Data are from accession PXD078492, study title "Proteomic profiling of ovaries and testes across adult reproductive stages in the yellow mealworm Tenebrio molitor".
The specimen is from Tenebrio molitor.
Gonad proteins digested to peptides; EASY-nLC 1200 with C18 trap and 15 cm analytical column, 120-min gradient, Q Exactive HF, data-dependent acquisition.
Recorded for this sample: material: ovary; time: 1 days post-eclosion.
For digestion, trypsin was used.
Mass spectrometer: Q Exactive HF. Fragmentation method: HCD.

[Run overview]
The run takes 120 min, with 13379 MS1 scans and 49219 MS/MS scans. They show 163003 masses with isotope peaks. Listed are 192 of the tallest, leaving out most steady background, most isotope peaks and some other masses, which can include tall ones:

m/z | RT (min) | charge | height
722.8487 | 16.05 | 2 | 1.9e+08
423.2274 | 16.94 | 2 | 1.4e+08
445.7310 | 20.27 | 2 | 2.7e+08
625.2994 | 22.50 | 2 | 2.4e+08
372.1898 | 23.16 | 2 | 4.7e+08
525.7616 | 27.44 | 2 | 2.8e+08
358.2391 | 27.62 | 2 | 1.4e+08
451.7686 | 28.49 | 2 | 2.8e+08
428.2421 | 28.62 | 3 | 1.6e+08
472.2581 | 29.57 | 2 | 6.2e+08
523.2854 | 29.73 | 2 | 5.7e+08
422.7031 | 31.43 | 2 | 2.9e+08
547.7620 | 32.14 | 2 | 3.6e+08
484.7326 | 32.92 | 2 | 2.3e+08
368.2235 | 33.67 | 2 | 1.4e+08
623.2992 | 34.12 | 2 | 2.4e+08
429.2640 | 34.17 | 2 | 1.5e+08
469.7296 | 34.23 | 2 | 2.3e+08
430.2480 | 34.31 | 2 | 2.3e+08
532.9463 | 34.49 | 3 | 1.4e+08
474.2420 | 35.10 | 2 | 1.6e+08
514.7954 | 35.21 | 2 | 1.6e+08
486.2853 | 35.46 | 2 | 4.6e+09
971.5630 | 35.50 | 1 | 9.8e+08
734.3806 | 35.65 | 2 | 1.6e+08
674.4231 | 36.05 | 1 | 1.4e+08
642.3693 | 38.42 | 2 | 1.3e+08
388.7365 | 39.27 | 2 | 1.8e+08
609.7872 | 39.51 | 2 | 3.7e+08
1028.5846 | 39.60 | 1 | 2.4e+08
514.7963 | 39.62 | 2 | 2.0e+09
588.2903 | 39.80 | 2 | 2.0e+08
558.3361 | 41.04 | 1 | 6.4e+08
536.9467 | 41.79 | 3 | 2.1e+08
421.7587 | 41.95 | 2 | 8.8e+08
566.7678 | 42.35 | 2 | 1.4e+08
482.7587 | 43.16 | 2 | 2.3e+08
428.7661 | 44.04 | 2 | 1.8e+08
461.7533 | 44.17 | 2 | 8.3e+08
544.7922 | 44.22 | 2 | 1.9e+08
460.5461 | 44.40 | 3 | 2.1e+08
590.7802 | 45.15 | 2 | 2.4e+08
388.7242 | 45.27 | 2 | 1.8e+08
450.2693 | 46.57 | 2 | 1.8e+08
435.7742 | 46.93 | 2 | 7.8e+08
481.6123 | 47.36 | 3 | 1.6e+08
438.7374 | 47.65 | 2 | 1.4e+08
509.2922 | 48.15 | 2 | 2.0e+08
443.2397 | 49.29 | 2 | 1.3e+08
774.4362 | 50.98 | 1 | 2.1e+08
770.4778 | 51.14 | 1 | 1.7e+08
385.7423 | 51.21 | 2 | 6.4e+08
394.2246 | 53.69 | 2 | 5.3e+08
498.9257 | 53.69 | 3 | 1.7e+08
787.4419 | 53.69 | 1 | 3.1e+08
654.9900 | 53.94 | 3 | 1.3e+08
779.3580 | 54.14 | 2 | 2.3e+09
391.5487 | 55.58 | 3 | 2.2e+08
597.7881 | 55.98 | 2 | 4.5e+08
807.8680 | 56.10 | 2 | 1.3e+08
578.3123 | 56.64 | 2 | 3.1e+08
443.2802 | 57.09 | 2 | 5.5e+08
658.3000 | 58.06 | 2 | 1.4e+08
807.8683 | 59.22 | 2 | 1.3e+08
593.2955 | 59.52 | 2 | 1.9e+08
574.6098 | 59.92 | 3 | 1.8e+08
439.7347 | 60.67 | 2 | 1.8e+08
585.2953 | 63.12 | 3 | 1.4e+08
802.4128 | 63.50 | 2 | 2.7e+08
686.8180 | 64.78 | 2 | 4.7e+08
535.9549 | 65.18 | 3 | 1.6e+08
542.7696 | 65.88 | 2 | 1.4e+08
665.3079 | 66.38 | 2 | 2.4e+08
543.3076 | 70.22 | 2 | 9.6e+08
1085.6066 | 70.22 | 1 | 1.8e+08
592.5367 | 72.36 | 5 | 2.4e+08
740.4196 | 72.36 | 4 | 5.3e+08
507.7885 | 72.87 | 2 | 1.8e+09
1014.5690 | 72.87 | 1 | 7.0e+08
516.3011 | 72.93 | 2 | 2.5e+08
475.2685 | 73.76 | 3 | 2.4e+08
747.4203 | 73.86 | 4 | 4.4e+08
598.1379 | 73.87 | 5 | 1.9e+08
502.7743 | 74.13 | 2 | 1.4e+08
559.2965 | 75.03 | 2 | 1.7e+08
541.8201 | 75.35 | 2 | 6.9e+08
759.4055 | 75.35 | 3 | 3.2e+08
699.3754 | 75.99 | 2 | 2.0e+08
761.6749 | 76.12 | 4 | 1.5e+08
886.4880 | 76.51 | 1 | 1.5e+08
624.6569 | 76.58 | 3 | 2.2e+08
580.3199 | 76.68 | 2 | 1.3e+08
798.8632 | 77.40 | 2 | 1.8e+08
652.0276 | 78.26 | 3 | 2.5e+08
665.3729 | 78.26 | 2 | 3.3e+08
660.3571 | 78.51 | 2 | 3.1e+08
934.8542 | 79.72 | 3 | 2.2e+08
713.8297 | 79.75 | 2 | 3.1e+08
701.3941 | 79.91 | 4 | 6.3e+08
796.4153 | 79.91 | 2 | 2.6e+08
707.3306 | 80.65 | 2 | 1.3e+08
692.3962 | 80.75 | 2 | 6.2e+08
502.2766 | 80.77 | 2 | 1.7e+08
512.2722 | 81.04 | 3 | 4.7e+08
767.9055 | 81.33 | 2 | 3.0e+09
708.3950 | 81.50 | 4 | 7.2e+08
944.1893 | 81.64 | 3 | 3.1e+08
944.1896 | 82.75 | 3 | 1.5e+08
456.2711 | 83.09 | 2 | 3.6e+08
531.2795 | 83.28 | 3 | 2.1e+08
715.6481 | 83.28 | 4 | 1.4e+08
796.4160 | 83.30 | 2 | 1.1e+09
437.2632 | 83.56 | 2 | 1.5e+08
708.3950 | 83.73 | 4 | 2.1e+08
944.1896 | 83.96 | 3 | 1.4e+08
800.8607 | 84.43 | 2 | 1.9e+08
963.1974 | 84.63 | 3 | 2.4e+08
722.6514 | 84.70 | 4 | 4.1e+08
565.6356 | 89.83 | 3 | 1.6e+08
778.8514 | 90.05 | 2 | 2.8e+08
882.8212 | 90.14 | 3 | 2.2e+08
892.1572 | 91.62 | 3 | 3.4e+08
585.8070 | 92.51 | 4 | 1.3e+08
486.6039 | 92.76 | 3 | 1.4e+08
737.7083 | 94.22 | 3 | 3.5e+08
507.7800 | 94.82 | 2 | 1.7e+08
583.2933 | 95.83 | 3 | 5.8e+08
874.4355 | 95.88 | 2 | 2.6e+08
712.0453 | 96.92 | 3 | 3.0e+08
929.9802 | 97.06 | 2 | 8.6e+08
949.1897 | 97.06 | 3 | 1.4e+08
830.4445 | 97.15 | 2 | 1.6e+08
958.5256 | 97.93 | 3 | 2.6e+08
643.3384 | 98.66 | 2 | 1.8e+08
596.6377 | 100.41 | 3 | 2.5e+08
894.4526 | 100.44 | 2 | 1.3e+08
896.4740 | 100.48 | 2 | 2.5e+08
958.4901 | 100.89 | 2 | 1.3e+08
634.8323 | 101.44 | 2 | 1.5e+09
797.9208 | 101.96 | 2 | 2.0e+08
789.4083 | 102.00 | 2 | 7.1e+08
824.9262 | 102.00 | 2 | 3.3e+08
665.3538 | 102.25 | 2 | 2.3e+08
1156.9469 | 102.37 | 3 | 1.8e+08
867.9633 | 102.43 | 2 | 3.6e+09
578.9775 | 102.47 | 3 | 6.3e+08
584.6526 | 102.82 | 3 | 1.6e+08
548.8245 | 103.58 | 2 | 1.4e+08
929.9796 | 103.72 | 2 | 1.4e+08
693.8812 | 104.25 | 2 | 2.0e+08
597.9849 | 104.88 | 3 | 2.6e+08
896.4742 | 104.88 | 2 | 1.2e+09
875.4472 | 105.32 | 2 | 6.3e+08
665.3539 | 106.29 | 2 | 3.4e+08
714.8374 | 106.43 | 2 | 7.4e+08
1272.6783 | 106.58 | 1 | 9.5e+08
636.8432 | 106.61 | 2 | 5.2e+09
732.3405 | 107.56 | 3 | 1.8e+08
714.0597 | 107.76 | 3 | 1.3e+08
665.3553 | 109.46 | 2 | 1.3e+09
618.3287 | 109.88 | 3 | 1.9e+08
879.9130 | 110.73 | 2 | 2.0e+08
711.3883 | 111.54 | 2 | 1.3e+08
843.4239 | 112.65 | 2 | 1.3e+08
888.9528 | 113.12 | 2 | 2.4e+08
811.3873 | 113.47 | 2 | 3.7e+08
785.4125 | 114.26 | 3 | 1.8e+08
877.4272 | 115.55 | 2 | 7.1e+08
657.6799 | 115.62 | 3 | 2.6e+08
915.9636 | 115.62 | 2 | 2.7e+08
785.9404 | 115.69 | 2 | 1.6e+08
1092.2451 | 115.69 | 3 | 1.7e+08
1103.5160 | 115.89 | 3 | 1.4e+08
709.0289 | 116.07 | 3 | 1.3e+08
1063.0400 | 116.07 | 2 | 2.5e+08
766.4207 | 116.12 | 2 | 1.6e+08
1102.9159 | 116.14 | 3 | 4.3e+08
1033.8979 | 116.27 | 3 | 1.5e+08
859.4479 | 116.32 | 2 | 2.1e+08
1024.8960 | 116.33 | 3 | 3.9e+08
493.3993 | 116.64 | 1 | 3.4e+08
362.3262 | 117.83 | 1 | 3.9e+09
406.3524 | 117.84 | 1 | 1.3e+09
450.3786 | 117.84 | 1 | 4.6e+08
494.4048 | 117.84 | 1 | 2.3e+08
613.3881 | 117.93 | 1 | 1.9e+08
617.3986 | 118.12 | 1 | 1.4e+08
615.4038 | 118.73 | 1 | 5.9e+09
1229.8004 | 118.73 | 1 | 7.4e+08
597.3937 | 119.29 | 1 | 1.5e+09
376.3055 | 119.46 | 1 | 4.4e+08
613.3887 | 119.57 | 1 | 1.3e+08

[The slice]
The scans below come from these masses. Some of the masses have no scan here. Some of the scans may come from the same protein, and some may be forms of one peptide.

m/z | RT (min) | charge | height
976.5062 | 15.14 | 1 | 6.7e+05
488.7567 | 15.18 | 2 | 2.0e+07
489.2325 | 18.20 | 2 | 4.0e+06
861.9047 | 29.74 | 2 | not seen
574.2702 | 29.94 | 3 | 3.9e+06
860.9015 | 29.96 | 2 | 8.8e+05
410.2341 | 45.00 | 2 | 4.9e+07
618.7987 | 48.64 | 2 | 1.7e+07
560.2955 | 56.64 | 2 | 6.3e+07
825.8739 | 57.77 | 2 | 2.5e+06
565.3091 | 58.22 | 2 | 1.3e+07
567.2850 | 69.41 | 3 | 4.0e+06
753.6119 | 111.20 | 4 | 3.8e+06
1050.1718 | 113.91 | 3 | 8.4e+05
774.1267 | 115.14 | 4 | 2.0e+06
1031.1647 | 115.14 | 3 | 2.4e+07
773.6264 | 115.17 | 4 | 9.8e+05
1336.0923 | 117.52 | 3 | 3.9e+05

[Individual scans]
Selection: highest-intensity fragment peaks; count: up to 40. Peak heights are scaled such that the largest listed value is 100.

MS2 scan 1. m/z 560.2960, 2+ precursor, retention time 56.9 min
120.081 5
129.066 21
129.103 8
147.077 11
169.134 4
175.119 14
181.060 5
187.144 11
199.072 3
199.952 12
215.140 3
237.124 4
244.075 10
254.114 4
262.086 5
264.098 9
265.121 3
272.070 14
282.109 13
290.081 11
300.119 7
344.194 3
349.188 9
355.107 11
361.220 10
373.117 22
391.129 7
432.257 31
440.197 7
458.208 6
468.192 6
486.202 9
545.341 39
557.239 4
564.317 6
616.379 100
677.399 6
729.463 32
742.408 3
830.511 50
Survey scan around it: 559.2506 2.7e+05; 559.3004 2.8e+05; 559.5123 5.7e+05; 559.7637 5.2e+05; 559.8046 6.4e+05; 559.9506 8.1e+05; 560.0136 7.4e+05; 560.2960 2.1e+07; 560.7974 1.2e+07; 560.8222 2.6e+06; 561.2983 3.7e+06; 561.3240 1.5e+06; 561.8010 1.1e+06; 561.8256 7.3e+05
Candidates:
1. EC[+57.0215]TIALASVR	99%
Peak annotations:
ion	m/z
y1	175.119
internal-TI-CO	187.144
internal-TI	215.140
a2	262.086
b2-H2O	272.070
b2	290.081
y3-NH3	344.194
y3	361.220
b3-H2O	373.117
b3	391.129
y4	432.257
b4-H2O	486.202
y5	545.341
b5-H2O	557.239
y6	616.379
y7	729.463
y8	830.511

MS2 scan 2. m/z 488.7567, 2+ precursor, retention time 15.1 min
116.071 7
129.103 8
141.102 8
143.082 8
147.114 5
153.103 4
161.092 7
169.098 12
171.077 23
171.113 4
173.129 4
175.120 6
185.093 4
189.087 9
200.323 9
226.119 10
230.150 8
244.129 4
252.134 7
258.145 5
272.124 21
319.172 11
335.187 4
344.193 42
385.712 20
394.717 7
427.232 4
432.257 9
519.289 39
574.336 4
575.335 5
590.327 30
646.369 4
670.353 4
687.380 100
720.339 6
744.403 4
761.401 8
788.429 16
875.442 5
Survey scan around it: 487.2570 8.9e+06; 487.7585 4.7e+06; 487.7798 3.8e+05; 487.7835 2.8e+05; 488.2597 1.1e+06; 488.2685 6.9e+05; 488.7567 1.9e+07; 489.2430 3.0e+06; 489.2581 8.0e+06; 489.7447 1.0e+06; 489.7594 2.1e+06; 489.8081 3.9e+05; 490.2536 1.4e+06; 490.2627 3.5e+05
Candidates:
1. STTPASLGSR	99%
Peak annotations:
ion	m/z
internal-PA-CO	141.102
a2	161.092
internal-PA	169.098
b2-H2O	171.077
internal-LG	171.113
y1	175.120
b2	189.087
internal-SLG	258.145
b3-H2O	272.124
y3	319.172
y7-H2O++	335.187
y7++	344.193
y8-H2O++	385.712
y8++	394.717
y4	432.257
y5	519.289
y6	590.327
y7-NH3	670.353
y7	687.380
y8	788.429

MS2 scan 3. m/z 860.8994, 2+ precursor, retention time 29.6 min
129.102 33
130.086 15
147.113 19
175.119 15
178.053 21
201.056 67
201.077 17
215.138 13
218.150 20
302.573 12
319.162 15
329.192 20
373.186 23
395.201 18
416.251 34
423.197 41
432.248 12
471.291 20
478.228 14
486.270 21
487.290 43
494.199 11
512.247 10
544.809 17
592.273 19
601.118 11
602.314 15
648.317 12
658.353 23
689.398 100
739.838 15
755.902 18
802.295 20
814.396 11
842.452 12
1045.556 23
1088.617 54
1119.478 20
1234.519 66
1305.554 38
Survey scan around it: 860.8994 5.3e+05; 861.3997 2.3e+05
Candidates:
1. IEC[+57.0215]GQRYPDDAPTAK	99%
Peak annotations:
ion	m/z
y1-H2O	129.102
y1-NH3	130.086
y1	147.113
a2	215.138
y2	218.150
y4	416.251
y5	487.290
y6	602.314
y13++	739.838
y8	814.396
b10	1234.519
b11	1305.554

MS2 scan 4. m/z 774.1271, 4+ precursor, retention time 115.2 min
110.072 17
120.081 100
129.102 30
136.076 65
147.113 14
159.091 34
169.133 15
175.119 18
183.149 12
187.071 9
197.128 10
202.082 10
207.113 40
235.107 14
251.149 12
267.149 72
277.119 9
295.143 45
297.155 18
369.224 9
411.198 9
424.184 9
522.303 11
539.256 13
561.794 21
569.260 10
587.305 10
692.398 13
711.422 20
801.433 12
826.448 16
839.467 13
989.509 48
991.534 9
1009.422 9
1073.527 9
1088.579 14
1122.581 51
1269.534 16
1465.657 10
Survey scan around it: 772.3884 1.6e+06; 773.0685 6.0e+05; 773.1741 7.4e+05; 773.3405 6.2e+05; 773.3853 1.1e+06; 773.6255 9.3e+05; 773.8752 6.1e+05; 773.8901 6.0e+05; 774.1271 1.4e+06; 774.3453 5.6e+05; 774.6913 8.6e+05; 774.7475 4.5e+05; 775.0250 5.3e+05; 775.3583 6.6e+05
Candidates:
1. SFGTEDRDTPYPVPAQNQVYDYILFR with an M+2 precursor	90%
Peak annotations:
ion	m/z
imm. F	120.081
imm. Y	136.076
internal-PV-CO	169.133
y1	175.119
internal-PV	197.128
a2	207.113
b2	235.107
internal-PAQ	297.155
internal-PAQN	411.198
internal-PAQNQ	539.256
y5	711.422
y6	826.448
y7	989.509
b9	1009.422
y8	1088.579
b11	1269.534
b13	1465.657

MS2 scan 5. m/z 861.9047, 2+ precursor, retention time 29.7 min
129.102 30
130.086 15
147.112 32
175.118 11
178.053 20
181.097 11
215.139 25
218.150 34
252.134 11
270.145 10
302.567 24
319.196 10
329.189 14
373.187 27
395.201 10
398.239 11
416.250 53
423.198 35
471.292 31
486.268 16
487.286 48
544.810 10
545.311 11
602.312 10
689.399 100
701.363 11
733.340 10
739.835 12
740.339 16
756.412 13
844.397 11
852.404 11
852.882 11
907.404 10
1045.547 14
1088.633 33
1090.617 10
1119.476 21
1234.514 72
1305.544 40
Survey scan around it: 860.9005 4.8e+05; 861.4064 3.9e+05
Candidates:
1. IEC[+57.0215]GQRYPDDAPTAK with an M+2 precursor	99%
Peak annotations:
ion	m/z
y1-H2O	129.102
y1-NH3	130.086
y1	147.112
a2	215.139
y2	218.150
internal-APT-H2O	252.134
internal-APT	270.145
y3	319.196
y4-H2O	398.239
y4	416.250
y5	487.286
y6	602.312
y13++	739.835
y13++ 13C	740.339
b7	907.404
b9	1119.476
b10	1234.514
b11	1305.544

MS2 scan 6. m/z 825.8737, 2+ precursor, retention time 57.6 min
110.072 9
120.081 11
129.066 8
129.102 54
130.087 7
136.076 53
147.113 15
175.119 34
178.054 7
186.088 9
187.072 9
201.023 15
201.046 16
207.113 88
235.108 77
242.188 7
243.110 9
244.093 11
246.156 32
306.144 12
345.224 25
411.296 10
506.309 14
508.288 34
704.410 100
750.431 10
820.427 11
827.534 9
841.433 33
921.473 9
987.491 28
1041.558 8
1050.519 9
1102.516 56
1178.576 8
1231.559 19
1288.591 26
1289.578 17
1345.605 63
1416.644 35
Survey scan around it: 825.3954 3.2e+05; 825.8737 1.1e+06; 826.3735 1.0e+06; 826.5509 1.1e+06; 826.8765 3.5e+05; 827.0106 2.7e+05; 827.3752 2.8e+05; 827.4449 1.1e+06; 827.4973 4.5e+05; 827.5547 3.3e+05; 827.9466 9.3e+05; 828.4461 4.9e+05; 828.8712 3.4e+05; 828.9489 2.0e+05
Candidates: unassigned

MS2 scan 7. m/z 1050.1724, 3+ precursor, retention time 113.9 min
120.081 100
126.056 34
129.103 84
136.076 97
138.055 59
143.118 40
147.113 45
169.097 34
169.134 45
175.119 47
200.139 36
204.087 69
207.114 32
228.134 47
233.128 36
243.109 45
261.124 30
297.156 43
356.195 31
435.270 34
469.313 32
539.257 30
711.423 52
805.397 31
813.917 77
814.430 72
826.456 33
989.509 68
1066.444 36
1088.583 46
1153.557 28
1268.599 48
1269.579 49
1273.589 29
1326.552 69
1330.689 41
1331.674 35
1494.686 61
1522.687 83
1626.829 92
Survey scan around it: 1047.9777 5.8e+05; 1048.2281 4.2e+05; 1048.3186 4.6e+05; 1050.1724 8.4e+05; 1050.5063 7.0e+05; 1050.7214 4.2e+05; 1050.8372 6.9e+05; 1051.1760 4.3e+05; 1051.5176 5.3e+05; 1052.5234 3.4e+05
Candidates:
1. [+57.0215]-SFGTEDRDTPYPVPAQNQVYDYILFR	15%
2. SFGTE[+57.0215]DRDTPYPVPAQNQVYDYILFR	5%
3. SFGTEDRD[+57.0215]TPYPVPAQNQVYDYILFR	5%
4. SFGTED[+57.0215]RDTPYPVPAQNQVYDYILFR	5%
5. anything else	70%
Localization is not certain.
Peak annotations under the best match:
ion	m/z
imm. F	120.081
imm. Y	136.076
internal-PA	169.097
y1	175.119
internal-QV-CO	200.139
internal-QV	228.134
internal-PY-CO	233.128
internal-QN	243.109
internal-PY	261.124
internal-PAQ	297.156
y3	435.270
internal-PAQNQ	539.257
y5	711.423
y13-NH3++	805.397
y13++	813.917
y6	826.456
y7	989.509
b9	1066.444
y8	1088.583
b11	1326.552
y10	1330.689
a13	1494.686
b13	1522.687
y13	1626.829

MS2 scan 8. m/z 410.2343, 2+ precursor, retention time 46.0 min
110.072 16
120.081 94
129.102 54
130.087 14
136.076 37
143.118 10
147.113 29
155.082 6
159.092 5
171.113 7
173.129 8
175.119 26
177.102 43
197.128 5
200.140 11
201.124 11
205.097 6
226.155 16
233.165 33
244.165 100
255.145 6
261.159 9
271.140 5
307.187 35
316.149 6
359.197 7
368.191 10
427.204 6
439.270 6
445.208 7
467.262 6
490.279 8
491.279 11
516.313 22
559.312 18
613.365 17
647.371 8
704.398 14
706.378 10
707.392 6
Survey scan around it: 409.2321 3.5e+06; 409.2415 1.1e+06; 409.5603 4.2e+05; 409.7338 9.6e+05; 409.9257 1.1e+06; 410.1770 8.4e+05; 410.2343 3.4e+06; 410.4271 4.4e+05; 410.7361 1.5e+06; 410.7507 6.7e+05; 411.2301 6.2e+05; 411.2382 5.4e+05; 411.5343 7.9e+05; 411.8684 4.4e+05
Candidates:
1. LFTVDPK	99%
Peak annotations:
ion	m/z
imm. F	120.081
y1-H2O	129.102
y1-NH3	130.087
y1	147.113
internal-TV-CO	173.129
internal-TV	201.124
y2-H2O	226.155
a2	233.165
y2	244.165
b2	261.159
internal-TVD	316.149
y5	559.312
y6	706.378

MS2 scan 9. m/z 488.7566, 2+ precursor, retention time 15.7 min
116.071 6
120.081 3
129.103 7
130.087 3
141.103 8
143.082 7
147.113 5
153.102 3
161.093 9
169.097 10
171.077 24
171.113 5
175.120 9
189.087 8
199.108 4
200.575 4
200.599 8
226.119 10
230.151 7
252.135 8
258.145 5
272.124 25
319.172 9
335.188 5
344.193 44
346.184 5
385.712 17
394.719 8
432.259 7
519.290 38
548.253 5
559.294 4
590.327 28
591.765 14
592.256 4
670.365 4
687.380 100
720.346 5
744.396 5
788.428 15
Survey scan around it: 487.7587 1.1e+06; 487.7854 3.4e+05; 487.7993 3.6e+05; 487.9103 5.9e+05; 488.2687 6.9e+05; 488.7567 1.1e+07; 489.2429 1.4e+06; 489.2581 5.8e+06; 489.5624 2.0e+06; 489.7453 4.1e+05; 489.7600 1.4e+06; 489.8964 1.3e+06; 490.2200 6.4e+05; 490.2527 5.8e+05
The same precursor as scan 2. The peaks in common include scan 2's y3, y4, y5, y6, y7, y7++, y8 and y8++.
Candidates:
1. STTPASLGSR	99%
Peak annotations:
ion	m/z
internal-PA-CO	141.103
a2	161.093
internal-PA	169.097
b2-H2O	171.077
internal-LG	171.113
y1	175.120
b2	189.087
internal-TP	199.108
internal-SLG	258.145
b3-H2O	272.124
y3	319.172
y7-H2O++	335.188
y7++	344.193
y8-H2O++	385.712
y8++	394.719
y4	432.259
y5	519.290
y6	590.327
y7	687.380
y8	788.428

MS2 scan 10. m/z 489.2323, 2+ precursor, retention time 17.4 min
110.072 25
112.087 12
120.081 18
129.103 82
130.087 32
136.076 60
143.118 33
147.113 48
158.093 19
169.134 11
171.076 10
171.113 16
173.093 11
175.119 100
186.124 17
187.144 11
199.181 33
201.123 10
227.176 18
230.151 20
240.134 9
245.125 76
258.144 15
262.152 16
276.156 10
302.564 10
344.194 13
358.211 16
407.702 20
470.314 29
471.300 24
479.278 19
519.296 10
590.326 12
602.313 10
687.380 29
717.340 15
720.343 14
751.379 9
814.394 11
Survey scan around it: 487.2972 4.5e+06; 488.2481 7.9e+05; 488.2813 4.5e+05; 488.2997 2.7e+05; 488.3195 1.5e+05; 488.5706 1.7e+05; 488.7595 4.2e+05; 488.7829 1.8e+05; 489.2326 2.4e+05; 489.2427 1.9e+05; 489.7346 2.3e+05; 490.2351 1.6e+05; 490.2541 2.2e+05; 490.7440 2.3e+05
Relative to scan 3, the neutral mass is about 743.33 Da lighter. Shared peaks include scan 3's y1, y6 and y8.
Candidates:
1. YPDDAPTAK	85%
2. anything else	15%
Peak annotations:
ion	m/z
y1-H2O	129.103
y1-NH3	130.087
imm. Y	136.076
y1	147.113
y2-NH3	201.123
y8++	407.702
y6	602.313
y7	717.340
y8	814.394

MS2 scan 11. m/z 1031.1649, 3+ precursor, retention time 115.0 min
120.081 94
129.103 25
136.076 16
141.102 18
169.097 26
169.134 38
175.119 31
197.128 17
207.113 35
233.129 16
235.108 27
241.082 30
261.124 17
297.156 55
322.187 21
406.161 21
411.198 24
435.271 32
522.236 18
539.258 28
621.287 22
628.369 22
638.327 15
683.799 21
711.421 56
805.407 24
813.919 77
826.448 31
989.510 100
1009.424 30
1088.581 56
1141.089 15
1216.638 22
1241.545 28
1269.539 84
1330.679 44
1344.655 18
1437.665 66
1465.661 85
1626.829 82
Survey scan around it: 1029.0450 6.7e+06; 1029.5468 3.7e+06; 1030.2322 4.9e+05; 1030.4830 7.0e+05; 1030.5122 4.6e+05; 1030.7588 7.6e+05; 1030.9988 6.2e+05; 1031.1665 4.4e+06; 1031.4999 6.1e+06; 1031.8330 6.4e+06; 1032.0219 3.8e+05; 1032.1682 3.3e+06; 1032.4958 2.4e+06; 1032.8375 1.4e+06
Candidates:
1. SFGTEDRDTPYPVPAQNQVYDYILFR	99%
Peak annotations:
ion	m/z
imm. F	120.081
imm. Y	136.076
internal-PA-CO	141.102
internal-PA	169.097
internal-PV-CO	169.134
y1	175.119
internal-PV	197.128
a2	207.113
internal-PY-CO	233.129
b2	235.108
internal-PY	261.124
internal-PAQ	297.156
y2	322.187
internal-PAQN	411.198
y3	435.271
internal-PAQNQ	539.258
internal-PAQNQV	638.327
b12++	683.799
y5	711.421
y13-NH3++	805.407
y13++	813.919
y6	826.448
y7	989.510
b9	1009.424
y8	1088.581
y9	1216.638
a11	1241.545
b11	1269.539
y10	1330.679
a13	1437.665
b13	1465.661
y13	1626.829

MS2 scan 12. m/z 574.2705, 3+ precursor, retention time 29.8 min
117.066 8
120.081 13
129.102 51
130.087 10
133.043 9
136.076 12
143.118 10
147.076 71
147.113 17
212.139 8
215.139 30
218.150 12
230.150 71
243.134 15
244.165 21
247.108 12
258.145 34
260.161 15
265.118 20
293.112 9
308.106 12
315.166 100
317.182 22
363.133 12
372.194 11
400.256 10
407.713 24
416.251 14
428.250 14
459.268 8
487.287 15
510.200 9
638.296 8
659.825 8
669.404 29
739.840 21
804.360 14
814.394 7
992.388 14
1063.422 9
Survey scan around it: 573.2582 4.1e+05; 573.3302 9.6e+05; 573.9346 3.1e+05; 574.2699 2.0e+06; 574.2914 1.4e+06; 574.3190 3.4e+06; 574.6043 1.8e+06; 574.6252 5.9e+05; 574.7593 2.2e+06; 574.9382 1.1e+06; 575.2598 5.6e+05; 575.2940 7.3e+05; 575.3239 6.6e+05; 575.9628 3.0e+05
The same neutral mass as scan 3, in a different charge state and at about the same time. Recurring here: that scan's y1, y2, y4, y5, y8 and y13++.
Candidates:
1. IEC[+57.0215]GQRYPDDAPTAK	99%
Peak annotations:
ion	m/z
y1-H2O	129.102
y1-NH3	130.087
imm. C(cam)	133.043
imm. Y	136.076
y1	147.113
a2	215.139
y2	218.150
b2	243.134
y4	416.251
y5	487.287
y12++	659.825
y13++	739.840
y14++	804.360
y8	814.394

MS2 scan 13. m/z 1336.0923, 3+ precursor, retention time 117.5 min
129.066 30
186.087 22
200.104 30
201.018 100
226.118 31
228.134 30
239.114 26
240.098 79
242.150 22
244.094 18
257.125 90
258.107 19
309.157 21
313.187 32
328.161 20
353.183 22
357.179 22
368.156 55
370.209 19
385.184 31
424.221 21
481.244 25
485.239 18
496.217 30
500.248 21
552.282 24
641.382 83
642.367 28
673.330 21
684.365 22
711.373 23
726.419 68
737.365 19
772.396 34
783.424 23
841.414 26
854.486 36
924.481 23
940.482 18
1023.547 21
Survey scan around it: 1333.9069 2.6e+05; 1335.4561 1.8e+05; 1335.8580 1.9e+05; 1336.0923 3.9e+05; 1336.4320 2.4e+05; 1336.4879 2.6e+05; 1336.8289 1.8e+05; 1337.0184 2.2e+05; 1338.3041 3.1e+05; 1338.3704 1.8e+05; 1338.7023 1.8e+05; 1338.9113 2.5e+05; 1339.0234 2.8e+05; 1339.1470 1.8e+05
Candidates: unidentified

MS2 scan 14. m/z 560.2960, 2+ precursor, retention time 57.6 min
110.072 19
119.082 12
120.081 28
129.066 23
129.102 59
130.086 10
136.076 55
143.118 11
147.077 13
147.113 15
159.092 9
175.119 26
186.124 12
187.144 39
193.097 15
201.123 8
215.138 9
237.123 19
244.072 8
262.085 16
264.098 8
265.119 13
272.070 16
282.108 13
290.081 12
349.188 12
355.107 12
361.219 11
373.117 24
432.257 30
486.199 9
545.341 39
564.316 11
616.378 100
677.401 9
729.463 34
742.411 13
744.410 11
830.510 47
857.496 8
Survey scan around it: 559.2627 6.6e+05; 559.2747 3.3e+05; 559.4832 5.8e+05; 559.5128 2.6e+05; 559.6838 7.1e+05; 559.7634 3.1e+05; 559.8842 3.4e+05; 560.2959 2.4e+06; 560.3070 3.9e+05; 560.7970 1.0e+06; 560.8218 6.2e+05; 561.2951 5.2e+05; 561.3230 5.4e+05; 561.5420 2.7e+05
The same precursor as scan 1. The peaks in common include that scan's b2, y1, y3, y4, y5, y6, y7 and y8.
Candidates:
1. EC[+57.0215]TIALASVR	99%
Peak annotations:
ion	m/z
y1	175.119
internal-TI-CO	187.144
internal-TI	215.138
a2	262.085
b2-H2O	272.070
b2	290.081
y3	361.219
b3-H2O	373.117
y4	432.257
b4-H2O	486.199
y5	545.341
y6	616.378
y7	729.463
y8	830.510

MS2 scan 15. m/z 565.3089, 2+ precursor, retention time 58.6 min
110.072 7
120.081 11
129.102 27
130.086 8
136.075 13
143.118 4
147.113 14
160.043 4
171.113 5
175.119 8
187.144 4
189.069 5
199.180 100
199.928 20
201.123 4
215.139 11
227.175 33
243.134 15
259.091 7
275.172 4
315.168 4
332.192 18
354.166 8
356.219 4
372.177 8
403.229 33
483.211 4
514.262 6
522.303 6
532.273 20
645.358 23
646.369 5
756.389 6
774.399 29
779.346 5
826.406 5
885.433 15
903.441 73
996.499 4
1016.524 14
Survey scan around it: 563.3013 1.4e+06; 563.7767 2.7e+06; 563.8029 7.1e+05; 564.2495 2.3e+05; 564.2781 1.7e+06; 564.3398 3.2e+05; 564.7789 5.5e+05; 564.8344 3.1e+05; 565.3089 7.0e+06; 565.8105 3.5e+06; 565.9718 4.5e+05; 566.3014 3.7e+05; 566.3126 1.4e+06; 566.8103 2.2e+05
Candidates:
1. LLEELEAGQK	99%
Peak annotations:
ion	m/z
y1-H2O	129.102
y1-NH3	130.086
y1	147.113
a2	199.180
internal-LE-CO	215.139
b2	227.175
internal-LE	243.134
internal-EE	259.091
y2	275.172
y3-NH3	315.168
y3	332.192
internal-LEE-H2O	354.166
b3	356.219
internal-LEE	372.177
y4	403.229
y5-H2O	514.262
y5	532.273
y6	645.358
y7-H2O	756.389
y7	774.399
y8-H2O	885.433
y8	903.441
y9	1016.524

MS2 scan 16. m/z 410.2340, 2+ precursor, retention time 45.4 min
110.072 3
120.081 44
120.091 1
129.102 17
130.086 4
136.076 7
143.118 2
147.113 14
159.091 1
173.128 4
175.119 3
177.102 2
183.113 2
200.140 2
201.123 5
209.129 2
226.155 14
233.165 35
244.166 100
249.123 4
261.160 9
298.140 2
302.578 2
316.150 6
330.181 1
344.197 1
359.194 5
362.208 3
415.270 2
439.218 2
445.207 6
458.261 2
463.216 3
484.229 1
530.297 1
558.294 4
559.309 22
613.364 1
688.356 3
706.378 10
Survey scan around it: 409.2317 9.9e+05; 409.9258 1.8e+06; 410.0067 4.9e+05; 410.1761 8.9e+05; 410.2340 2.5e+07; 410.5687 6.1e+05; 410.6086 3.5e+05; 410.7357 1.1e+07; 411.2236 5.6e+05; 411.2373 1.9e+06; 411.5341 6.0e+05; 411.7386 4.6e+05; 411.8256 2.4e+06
Same precursor as scan 8. The peaks in common include scan 8's b2, y1, y2, y5 and y6.
Candidates:
1. LFTVDPK	99%
Peak annotations:
ion	m/z
imm. F	120.081
y1-H2O	129.102
y1-NH3	130.086
y1	147.113
internal-TV-CO	173.128
internal-TV-H2O	183.113
internal-TV	201.123
y2-H2O	226.155
a2	233.165
y2	244.166
internal-FT	249.123
b2	261.160
internal-TVD-H2O	298.140
internal-TVD	316.150
b3-H2O	344.197
y3	359.194
b3	362.208
y4	458.261
internal-FTVD	463.216
b5-H2O	558.294
y5	559.309
y6	706.378

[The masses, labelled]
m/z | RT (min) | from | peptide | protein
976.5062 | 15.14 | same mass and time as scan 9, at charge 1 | STTPASLGSR | Lsm14-like N-terminal domain-containing protein (A0A8J6HG69)
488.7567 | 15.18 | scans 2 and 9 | STTPASLGSR | Lsm14-like N-terminal domain-containing protein (A0A8J6HG69)
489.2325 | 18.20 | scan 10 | YPDDAPTAK | Lsm14-like N-terminal domain-containing protein (A0A8J6HG69)
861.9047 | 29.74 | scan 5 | IEC[+57.0215]GQRYPDDAPTAK with an M+2 precursor | Lsm14-like N-terminal domain-containing protein (A0A8J6HG69)
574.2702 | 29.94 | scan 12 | IEC[+57.0215]GQRYPDDAPTAK | Lsm14-like N-terminal domain-containing protein (A0A8J6HG69)
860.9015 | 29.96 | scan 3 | IEC[+57.0215]GQRYPDDAPTAK | Lsm14-like N-terminal domain-containing protein (A0A8J6HG69)
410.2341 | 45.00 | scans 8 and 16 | LFTVDPK | Lsm14-like N-terminal domain-containing protein (A0A8J6HG69)
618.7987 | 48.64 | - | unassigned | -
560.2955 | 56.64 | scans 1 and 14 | EC[+57.0215]TIALASVR | Lsm14-like N-terminal domain-containing protein (A0A8J6HG69)
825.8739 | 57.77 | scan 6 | unassigned | -
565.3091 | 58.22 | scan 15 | LLEELEAGQK | Lsm14-like N-terminal domain-containing protein (A0A8J6HG69)
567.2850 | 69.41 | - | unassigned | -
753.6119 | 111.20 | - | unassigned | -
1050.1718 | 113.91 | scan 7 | [+57.0215]-SFGTEDRDTPYPVPAQNQVYDYILFR (only a guess) | Lsm14-like N-terminal domain-containing protein (A0A8J6HG69), if the peptide is right
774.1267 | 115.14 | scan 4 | SFGTEDRDTPYPVPAQNQVYDYILFR with an M+2 precursor | Lsm14-like N-terminal domain-containing protein (A0A8J6HG69)
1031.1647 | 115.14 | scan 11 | SFGTEDRDTPYPVPAQNQVYDYILFR | Lsm14-like N-terminal domain-containing protein (A0A8J6HG69)
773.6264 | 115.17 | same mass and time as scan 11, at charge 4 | SFGTEDRDTPYPVPAQNQVYDYILFR | Lsm14-like N-terminal domain-containing protein (A0A8J6HG69)
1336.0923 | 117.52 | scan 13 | unassigned | -

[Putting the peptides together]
- Scans 1, 2, 3, 4, 5, 8, 9, 10, 11, 12, 14, 15 and 16: 7 peptides of Lsm14-like N-terminal domain-containing protein (GEV33_009225, A0A8J6HG69). These scans cover residues 225-234, 277-291, 406-448 and 570-579 of its 881 residues. Scan 7 may belong here too.